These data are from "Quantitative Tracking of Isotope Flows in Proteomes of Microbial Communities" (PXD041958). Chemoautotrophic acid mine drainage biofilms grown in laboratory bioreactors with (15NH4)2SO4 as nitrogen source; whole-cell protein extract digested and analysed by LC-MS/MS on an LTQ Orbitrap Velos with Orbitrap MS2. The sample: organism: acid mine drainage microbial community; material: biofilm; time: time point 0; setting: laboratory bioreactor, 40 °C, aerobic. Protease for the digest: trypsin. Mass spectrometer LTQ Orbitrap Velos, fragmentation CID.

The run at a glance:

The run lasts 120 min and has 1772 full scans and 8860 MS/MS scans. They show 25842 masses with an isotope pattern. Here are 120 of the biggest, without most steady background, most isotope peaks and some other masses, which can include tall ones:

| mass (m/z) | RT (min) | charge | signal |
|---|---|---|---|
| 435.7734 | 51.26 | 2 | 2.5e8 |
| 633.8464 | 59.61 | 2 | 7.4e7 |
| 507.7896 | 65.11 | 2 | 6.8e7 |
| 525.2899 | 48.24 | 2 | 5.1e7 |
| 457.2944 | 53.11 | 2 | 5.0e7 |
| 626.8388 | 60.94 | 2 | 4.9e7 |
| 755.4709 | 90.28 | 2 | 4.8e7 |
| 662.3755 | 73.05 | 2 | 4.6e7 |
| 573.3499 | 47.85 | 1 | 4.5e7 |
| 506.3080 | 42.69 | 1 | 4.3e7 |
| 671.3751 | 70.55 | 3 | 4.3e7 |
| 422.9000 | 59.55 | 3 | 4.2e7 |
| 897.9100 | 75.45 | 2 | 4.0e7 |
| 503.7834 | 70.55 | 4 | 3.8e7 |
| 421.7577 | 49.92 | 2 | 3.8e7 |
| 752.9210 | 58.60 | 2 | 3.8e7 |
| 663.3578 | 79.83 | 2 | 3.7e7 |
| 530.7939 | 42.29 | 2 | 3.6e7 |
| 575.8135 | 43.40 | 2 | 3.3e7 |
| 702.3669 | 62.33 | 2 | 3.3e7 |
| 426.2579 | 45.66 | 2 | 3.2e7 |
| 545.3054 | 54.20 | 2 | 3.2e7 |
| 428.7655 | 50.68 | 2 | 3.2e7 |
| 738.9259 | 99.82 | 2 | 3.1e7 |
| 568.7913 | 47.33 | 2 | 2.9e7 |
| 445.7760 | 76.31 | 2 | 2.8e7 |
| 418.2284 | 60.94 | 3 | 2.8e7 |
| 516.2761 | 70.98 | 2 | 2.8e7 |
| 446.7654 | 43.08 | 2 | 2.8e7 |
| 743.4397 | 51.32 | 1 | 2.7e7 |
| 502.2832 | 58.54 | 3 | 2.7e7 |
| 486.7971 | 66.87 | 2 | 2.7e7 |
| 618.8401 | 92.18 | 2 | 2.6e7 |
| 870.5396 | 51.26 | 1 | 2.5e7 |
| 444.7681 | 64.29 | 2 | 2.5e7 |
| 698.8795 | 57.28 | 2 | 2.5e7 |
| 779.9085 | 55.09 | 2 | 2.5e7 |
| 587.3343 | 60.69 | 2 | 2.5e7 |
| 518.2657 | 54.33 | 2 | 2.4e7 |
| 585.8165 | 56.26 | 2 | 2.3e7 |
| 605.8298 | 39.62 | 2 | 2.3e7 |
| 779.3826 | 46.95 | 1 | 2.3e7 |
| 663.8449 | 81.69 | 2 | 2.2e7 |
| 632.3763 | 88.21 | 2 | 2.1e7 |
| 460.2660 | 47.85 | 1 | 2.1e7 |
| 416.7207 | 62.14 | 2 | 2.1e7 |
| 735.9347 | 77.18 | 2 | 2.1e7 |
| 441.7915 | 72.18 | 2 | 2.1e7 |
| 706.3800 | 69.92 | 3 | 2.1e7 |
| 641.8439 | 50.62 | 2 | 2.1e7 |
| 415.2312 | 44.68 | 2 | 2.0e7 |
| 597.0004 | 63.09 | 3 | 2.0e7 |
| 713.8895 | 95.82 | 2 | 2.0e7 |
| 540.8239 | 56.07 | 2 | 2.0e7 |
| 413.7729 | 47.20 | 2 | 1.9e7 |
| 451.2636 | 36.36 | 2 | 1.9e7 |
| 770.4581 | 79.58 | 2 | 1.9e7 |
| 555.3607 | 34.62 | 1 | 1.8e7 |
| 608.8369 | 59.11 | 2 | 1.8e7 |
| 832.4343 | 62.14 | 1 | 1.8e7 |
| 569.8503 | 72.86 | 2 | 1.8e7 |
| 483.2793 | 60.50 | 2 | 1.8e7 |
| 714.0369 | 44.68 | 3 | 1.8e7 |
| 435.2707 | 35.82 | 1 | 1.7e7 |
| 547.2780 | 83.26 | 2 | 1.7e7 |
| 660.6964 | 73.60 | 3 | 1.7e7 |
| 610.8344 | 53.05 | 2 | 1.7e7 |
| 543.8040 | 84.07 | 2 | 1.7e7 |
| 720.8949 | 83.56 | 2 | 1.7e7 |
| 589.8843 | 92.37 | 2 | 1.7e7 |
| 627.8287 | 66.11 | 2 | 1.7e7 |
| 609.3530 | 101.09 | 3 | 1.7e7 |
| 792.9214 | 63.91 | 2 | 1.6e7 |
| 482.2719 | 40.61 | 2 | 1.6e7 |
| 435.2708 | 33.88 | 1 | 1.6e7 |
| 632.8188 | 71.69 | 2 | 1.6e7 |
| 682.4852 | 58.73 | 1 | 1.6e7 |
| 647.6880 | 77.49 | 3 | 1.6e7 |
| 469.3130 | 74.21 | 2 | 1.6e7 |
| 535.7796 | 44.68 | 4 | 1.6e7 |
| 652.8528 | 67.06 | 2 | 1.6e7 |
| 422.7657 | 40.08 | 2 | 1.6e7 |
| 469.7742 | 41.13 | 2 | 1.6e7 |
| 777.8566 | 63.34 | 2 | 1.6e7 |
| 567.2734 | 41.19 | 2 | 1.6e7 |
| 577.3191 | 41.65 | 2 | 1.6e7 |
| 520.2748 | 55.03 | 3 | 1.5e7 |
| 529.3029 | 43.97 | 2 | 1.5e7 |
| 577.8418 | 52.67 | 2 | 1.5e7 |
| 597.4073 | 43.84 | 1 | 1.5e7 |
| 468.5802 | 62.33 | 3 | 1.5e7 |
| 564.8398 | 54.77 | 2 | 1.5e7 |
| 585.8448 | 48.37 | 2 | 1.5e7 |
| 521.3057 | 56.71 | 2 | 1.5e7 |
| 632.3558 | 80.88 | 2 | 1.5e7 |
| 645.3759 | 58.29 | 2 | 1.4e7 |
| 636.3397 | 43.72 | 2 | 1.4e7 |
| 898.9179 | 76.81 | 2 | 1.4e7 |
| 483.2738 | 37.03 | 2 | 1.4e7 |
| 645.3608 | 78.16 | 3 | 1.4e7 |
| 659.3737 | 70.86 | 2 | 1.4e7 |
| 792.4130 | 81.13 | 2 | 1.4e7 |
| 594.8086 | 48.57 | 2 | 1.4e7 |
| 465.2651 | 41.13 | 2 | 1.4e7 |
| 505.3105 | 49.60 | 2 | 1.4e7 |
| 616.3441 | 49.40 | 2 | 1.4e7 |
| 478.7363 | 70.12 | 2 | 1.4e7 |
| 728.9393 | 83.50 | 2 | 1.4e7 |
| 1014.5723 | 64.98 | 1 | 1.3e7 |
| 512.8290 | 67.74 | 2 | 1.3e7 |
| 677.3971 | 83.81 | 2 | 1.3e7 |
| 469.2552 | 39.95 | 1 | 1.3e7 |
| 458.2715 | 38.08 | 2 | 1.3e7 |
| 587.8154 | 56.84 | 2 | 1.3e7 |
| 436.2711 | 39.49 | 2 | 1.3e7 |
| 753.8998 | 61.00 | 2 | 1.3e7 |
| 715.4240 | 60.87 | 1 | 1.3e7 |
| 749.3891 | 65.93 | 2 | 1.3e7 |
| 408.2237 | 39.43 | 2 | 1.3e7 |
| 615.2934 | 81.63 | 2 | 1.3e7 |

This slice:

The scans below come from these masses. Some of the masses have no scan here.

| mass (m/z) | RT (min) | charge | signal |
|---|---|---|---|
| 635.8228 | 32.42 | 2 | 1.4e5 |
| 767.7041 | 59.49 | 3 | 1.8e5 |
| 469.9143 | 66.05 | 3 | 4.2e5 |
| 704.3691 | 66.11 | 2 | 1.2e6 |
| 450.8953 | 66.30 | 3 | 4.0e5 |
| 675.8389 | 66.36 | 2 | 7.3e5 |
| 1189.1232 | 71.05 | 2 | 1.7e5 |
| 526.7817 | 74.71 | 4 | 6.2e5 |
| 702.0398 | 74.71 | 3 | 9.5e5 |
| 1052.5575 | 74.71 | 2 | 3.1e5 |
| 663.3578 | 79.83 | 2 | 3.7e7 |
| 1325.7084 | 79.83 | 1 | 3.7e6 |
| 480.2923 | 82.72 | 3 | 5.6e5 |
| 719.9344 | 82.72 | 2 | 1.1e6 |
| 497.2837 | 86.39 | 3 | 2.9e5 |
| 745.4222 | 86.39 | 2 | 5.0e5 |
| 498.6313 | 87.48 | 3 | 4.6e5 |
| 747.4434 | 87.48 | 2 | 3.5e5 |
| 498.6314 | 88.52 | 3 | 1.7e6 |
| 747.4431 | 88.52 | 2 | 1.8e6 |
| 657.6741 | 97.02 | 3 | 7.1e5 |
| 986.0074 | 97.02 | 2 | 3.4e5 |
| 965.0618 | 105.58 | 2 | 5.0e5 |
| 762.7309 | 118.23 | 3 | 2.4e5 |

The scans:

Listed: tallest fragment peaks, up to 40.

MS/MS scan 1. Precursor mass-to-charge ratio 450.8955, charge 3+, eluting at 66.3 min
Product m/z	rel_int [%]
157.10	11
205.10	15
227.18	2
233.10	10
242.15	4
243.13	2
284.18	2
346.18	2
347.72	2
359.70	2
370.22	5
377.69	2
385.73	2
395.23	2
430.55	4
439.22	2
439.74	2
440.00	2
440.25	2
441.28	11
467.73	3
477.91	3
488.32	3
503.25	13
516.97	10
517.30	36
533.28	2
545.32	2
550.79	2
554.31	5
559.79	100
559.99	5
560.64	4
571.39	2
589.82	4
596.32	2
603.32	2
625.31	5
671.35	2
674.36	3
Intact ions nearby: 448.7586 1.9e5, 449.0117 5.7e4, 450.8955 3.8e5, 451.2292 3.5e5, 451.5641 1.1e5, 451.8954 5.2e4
Call: TMLASEFSSHLK
Match probability: 90%
Assignments: {"205.10": "a2", "233.10": "b2", "346.18": "b3", "359.70": "y6^2", "467.73": "y8^2", "503.25": "y9^2", "550.79": "y10-H2O^2", "559.79": "y10^2", "625.31": "y11^2"}

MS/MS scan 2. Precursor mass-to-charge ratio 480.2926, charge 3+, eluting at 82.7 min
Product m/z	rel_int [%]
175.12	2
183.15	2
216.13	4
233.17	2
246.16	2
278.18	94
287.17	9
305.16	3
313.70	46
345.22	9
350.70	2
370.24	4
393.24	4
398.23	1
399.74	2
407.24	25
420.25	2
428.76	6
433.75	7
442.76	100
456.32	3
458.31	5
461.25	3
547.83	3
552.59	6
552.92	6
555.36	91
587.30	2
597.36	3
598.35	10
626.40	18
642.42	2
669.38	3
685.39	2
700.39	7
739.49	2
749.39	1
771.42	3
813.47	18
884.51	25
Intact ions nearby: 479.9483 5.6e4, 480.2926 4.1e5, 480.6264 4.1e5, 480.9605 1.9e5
Call: SKLEELIAPIVAR
Match probability: 99%
Assignments: {"175.12": "y1", "216.13": "b2", "246.16": "y2", "278.18": "y5^2", "313.70": "y6^2", "345.22": "y3", "350.70": "b6^2", "370.24": "y7^2", "398.23": "b7-H2O^2", "407.24": "b7^2", "433.75": "b8-H2O^2", "442.76": "b8^2", "458.31": "y4", "547.83": "b10^2", "555.36": "y5", "587.30": "b5", "597.36": "b11^2", "626.40": "y6", "700.39": "b6", "739.49": "y7", "813.47": "b7", "884.51": "b8"}

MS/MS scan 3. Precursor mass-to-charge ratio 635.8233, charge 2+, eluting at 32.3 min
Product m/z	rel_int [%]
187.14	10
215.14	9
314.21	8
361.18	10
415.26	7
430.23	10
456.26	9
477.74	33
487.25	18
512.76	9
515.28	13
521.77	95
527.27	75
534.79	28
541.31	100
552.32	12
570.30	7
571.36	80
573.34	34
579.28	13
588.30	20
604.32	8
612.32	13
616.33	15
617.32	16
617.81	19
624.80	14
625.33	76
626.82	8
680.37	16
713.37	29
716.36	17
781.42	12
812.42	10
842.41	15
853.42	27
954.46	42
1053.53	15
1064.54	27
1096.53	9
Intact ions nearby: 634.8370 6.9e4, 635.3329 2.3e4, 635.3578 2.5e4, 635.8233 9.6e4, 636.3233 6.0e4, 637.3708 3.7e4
Call: IDSLEGESHKR
Match probability: 99%
Assignments: {"512.76": "y9-H2O^2", "521.77": "y9^2", "579.28": "y10^2", "626.82": "precursor-H2O^2", "713.37": "y6", "842.41": "y7", "1096.53": "b10"}

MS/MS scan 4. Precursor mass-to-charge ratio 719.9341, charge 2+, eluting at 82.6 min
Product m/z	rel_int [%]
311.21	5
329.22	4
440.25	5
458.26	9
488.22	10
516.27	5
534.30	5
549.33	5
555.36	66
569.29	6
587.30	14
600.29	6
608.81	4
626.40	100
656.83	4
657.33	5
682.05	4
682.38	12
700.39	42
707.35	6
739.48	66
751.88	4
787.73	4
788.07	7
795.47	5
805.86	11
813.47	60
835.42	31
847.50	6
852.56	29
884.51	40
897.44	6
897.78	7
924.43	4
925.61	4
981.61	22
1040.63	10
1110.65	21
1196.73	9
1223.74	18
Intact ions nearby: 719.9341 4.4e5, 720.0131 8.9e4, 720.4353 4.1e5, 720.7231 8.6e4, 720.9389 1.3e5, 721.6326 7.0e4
Same neutral mass as scan 2, in a different charge state and at about the same time. Recurring here: that scan's b5, b6, b7, b8, y5, y6 and y7.
Call: SKLEELIAPIVAR
Match probability: 99%
Assignments: {"311.21": "b3-H2O", "329.22": "b3", "440.25": "b4-H2O", "458.26": "b4", "555.36": "y5", "569.29": "b5-H2O", "587.30": "b5", "626.40": "y6", "682.38": "b6-H2O", "700.39": "b6", "739.48": "y7", "795.47": "b7-H2O", "813.47": "b7", "852.56": "y8", "884.51": "b8", "981.61": "y9", "1110.65": "y10", "1223.74": "y11"}

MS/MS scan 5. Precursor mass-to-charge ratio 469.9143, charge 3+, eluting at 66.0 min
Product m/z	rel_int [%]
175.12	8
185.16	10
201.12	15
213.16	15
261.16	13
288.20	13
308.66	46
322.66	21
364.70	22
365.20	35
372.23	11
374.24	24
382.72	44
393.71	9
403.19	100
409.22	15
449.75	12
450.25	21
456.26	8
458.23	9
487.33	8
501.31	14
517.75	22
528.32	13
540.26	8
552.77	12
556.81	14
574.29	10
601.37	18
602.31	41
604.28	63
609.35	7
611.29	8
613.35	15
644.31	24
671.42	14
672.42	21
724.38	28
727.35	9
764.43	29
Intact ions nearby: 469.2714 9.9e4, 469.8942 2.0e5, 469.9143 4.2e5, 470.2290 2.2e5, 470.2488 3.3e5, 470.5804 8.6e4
Call: SCKEPVYNLLGGK
Match probability: 99%
Assignments: {"261.16": "y3", "322.66": "b6^2", "374.24": "y4", "382.72": "y7^2", "487.33": "y5", "517.75": "b9^2", "574.29": "b10^2", "601.37": "y6", "609.35": "y11^2", "644.31": "b6", "764.43": "y7"}

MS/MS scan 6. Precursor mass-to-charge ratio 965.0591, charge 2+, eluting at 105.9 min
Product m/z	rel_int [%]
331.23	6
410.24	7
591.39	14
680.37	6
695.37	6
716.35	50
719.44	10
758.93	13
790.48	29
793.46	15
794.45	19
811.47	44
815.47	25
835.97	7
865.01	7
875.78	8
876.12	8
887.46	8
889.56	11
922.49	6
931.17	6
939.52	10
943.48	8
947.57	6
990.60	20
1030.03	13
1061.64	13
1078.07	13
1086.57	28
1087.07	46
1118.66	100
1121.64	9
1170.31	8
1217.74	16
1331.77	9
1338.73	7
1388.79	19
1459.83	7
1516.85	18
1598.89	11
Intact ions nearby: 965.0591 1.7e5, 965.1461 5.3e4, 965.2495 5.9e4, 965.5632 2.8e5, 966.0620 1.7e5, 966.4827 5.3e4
Call: ISVIGAGNVGATVAQFIALK
Match probability: 99%
Assignments: {"331.23": "y3", "591.39": "y5", "695.37": "b8-NH3", "719.44": "y6", "758.93": "y16^2", "790.48": "y7", "793.46": "b9-H2O", "794.45": "b9-NH3", "811.47": "b9", "815.47": "y17^2", "865.01": "y18^2", "889.56": "y8", "922.49": "b11-NH3", "939.52": "b11", "990.60": "y9", "1061.64": "y10", "1118.66": "y11", "1121.64": "b13-H2O", "1217.74": "y12", "1331.77": "y13", "1338.73": "b15", "1388.79": "y14", "1459.83": "y15", "1516.85": "y16", "1598.89": "b17"}

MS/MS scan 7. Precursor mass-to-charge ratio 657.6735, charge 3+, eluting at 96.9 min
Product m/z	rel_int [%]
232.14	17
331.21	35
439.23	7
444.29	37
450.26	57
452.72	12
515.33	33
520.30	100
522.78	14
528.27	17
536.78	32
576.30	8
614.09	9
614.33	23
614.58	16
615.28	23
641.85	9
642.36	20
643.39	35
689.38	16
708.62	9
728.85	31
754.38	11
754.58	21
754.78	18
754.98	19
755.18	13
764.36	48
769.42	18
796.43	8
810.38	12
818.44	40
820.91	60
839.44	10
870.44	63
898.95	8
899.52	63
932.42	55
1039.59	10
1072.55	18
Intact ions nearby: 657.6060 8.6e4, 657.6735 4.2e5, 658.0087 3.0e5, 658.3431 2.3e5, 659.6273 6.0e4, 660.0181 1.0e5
Call: GAGAYDHFIPEAVQALVGR
Match probability: 90%
Assignments: {"232.14": "y2", "331.21": "y3", "444.29": "y4", "515.33": "y5", "520.30": "y10^2", "615.28": "b12^2", "643.39": "y6", "728.85": "b14^2", "764.36": "b15^2", "820.91": "b16^2", "870.44": "b17^2", "898.95": "b18^2", "932.42": "b9", "1039.59": "y10"}

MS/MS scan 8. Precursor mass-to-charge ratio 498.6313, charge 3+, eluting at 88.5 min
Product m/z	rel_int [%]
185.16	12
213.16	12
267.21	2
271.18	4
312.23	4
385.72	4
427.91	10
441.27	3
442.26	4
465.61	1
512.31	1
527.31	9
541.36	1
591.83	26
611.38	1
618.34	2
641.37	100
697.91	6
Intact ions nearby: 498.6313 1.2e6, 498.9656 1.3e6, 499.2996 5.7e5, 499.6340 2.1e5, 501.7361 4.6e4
Call: VLVQ(+0.98)AVLNDLRPR
Match probability: 99%
Assignments: {"185.16": "a2", "213.16": "b2", "271.18": "y4^2", "312.23": "b3", "385.72": "y6^2", "427.91": "y11^3", "441.27": "b4", "442.26": "y7^2", "465.61": "y12^3", "512.31": "b5", "527.31": "y9^2", "541.36": "y4", "591.83": "y10^2", "611.38": "b6", "641.37": "y11^2", "697.91": "y12^2"}

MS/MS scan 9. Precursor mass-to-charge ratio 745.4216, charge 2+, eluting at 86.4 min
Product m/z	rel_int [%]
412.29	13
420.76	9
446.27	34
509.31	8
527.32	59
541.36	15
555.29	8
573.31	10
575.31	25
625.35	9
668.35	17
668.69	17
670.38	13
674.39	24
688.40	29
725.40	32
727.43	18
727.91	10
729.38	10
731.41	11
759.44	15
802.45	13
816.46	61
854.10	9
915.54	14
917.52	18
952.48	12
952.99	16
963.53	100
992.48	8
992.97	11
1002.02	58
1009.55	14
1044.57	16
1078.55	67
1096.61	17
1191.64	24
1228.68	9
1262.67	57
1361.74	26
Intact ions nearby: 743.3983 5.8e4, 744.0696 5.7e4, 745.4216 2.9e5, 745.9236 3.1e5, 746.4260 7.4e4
Call: KVALDFGALEALSR
Match probability: 99%
Assignments: {"412.29": "b4", "446.27": "y4", "527.32": "b5", "575.31": "y5", "674.39": "b6", "688.40": "y6", "731.41": "b7", "759.44": "y7", "802.45": "b8", "816.46": "y8", "915.54": "b9", "963.53": "y9", "1044.57": "b10", "1078.55": "y10", "1191.64": "y11", "1228.68": "b12", "1262.67": "y12", "1361.74": "y13"}

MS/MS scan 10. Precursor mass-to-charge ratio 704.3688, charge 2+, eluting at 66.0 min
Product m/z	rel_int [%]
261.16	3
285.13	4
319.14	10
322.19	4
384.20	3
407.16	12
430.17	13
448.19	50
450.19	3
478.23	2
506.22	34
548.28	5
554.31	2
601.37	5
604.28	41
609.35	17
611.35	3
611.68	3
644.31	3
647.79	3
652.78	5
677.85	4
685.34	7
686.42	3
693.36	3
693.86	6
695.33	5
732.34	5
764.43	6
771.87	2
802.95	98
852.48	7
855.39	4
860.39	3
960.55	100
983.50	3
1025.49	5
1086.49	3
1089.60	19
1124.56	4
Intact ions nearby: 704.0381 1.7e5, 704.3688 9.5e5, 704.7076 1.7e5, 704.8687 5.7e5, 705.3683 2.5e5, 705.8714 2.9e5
Same neutral mass as scan 5, in a different charge state and at about the same time. The peaks in common include scan 5's b6, y3, y6, y7 and y11^2.
Call: SCKEPVYNLLGGK
Match probability: 99%
Assignments: {"261.16": "y3", "319.14": "b3", "430.17": "b4-H2O", "448.19": "b4", "601.37": "y6", "609.35": "y11^2", "644.31": "b6", "764.43": "y7", "960.55": "y9", "1089.60": "y10"}

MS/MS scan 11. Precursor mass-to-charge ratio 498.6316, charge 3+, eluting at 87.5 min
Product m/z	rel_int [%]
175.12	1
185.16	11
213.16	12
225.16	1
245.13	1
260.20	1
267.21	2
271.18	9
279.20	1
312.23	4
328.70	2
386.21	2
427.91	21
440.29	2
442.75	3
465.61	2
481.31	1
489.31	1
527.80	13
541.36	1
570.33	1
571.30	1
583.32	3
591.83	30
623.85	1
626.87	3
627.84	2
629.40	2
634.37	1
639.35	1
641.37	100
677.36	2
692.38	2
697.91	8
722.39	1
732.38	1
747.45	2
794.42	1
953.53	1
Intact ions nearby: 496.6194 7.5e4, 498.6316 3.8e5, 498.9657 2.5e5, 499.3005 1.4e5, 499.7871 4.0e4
The same precursor as scan 8. A modification may sit on another residue here, which would move the fragments between the two sites. Shared peaks include scan 8's b3, y4, y4^2, y10^2, y11^2, y11^3, y12^2 and y12^3.
Call: VLVQAVLN(+0.98)DLRPR
Match probability: 99%
Assignments: {"175.12": "y1", "185.16": "a2", "213.16": "b2", "271.18": "y4^2", "312.23": "b3", "328.70": "y5^2", "386.21": "y6^2", "427.91": "y11^3", "440.29": "b4", "442.75": "y7^2", "465.61": "y12^3", "527.80": "y9^2", "541.36": "y4", "583.32": "y10-NH3^2", "591.83": "y10^2", "639.35": "y5-NH3", "641.37": "y11^2", "697.91": "y12^2", "747.45": "precursor^2", "953.53": "b9"}

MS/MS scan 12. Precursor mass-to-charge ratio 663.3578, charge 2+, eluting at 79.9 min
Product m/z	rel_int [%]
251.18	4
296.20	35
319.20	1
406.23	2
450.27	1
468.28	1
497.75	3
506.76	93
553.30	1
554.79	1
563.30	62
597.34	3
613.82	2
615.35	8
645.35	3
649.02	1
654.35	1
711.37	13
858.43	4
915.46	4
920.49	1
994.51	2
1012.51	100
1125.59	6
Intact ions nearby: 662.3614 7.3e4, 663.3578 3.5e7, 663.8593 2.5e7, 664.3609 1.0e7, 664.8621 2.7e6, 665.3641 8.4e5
Call: VTLPGFGTFSTAK
Match probability: 99%
Assignments: {"296.20": "b3-H2O", "319.20": "y3", "406.23": "y4", "450.27": "b5-H2O", "468.28": "b5", "497.75": "y10-H2O^2", "506.76": "y10^2", "553.30": "y5", "563.30": "y11^2", "597.34": "b6-H2O", "613.82": "y12^2", "615.35": "b6", "711.37": "y7", "858.43": "y8", "915.46": "y9", "920.49": "b9", "994.51": "y10-H2O", "1012.51": "y10", "1125.59": "y11"}

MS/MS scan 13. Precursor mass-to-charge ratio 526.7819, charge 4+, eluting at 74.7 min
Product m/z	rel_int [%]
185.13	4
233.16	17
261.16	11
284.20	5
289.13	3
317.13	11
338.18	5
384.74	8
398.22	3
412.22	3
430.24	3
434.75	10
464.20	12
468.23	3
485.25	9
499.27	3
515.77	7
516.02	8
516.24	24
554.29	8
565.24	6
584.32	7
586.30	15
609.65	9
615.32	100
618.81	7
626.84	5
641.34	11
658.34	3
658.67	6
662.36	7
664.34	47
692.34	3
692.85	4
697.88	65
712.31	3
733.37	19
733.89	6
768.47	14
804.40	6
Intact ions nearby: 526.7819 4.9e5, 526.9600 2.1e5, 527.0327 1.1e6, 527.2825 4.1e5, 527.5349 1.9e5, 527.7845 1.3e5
Call: IFGKYDVNGIEVHDLGLSK
Match probability: 90%
Assignments: {"233.16": "a2", "261.16": "b2", "284.20": "internal LGL", "412.22": "b7^2", "434.75": "y8^2", "499.27": "y9^2", "554.29": "b10^2", "584.32": "y11^2", "615.32": "y17^3", "618.81": "b11^2", "641.34": "y12^2", "664.34": "y18^3"}

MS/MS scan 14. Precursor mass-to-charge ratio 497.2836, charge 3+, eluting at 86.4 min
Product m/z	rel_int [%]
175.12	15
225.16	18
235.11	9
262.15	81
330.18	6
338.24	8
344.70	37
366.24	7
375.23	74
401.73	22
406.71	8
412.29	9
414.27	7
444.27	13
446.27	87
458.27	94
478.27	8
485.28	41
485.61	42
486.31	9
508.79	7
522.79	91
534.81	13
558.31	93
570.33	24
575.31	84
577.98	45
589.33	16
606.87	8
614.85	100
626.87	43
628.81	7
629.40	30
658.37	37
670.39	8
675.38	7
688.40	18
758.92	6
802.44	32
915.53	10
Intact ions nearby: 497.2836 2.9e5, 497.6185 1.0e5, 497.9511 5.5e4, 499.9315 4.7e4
Same neutral mass as scan 9, at another charge and at about the same time. Recurring here: scan 9's b4, b8, b9, y4, y5 and y6.
Call: KVALDFGALEALSR
Match probability: 99%
Assignments: {"175.12": "y1", "262.15": "y2", "344.70": "y6^2", "375.23": "y3", "401.73": "b8^2", "412.29": "b4", "446.27": "y4", "458.27": "b9^2", "522.79": "b10^2", "558.31": "b11^2", "575.31": "y5", "614.85": "b12^2", "658.37": "b13^2", "670.39": "y6-H2O", "688.40": "y6", "802.44": "b8", "915.53": "b9"}

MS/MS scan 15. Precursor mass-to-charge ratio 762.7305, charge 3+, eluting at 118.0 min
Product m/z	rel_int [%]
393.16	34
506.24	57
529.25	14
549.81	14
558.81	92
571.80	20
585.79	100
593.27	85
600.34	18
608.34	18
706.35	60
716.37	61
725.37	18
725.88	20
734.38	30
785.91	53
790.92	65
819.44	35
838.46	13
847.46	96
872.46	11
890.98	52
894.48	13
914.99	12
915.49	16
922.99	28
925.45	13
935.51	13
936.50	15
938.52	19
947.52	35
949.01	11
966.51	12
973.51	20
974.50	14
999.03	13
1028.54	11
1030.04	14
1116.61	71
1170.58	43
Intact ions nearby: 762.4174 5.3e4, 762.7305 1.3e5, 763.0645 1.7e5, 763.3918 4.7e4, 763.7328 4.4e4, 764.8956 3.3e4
Call: TFRDPVPEDLPSLLLSLCDR
Match probability: 90%
Assignments: {"393.16": "y3", "506.24": "y4", "529.25": "b9^2", "549.81": "y10-H2O^2", "558.81": "y10^2", "585.79": "b10^2", "593.27": "y5", "706.35": "y6", "716.37": "b6", "725.37": "b13-H2O^2", "725.88": "b13-H2O^2 M+1", "734.38": "b13^2", "785.91": "y14^2", "790.92": "b14^2", "819.44": "y7", "838.46": "b15-H2O^2", "847.46": "b15^2", "890.98": "b16^2", "915.49": "y8-NH3", "925.45": "b8-NH3", "938.52": "b17-H2O^2", "947.52": "b17^2", "999.03": "b18^2", "1116.61": "y10", "1170.58": "b10"}

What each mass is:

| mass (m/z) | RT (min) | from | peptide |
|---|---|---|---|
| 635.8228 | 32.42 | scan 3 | IDSLEGESHKR |
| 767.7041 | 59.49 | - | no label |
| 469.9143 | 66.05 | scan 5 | SCKEPVYNLLGGK |
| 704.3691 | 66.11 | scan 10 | SCKEPVYNLLGGK |
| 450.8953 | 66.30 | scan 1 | TMLASEFSSHLK |
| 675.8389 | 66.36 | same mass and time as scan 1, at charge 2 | TMLASEFSSHLK |
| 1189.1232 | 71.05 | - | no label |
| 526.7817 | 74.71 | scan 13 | IFGKYDVNGIEVHDLGLSK |
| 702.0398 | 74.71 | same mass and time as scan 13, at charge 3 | IFGKYDVNGIEVHDLGLSK |
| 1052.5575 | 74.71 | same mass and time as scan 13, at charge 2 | IFGKYDVNGIEVHDLGLSK |
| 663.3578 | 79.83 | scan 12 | VTLPGFGTFSTAK |
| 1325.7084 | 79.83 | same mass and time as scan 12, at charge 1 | VTLPGFGTFSTAK |
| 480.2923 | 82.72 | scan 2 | SKLEELIAPIVAR |
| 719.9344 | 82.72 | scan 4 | SKLEELIAPIVAR |
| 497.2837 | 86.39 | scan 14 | KVALDFGALEALSR |
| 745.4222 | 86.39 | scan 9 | KVALDFGALEALSR |
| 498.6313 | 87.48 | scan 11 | VLVQAVLN(+0.98)DLRPR |
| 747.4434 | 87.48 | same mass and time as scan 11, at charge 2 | VLVQAVLN(+0.98)DLRPR |
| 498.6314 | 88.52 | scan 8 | VLVQ(+0.98)AVLNDLRPR |
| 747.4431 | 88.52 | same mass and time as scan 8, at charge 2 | VLVQ(+0.98)AVLNDLRPR |
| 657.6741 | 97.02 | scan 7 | GAGAYDHFIPEAVQALVGR |
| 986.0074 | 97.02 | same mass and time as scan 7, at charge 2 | GAGAYDHFIPEAVQALVGR |
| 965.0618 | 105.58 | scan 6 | ISVIGAGNVGATVAQFIALK |
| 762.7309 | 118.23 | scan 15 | TFRDPVPEDLPSLLLSLCDR |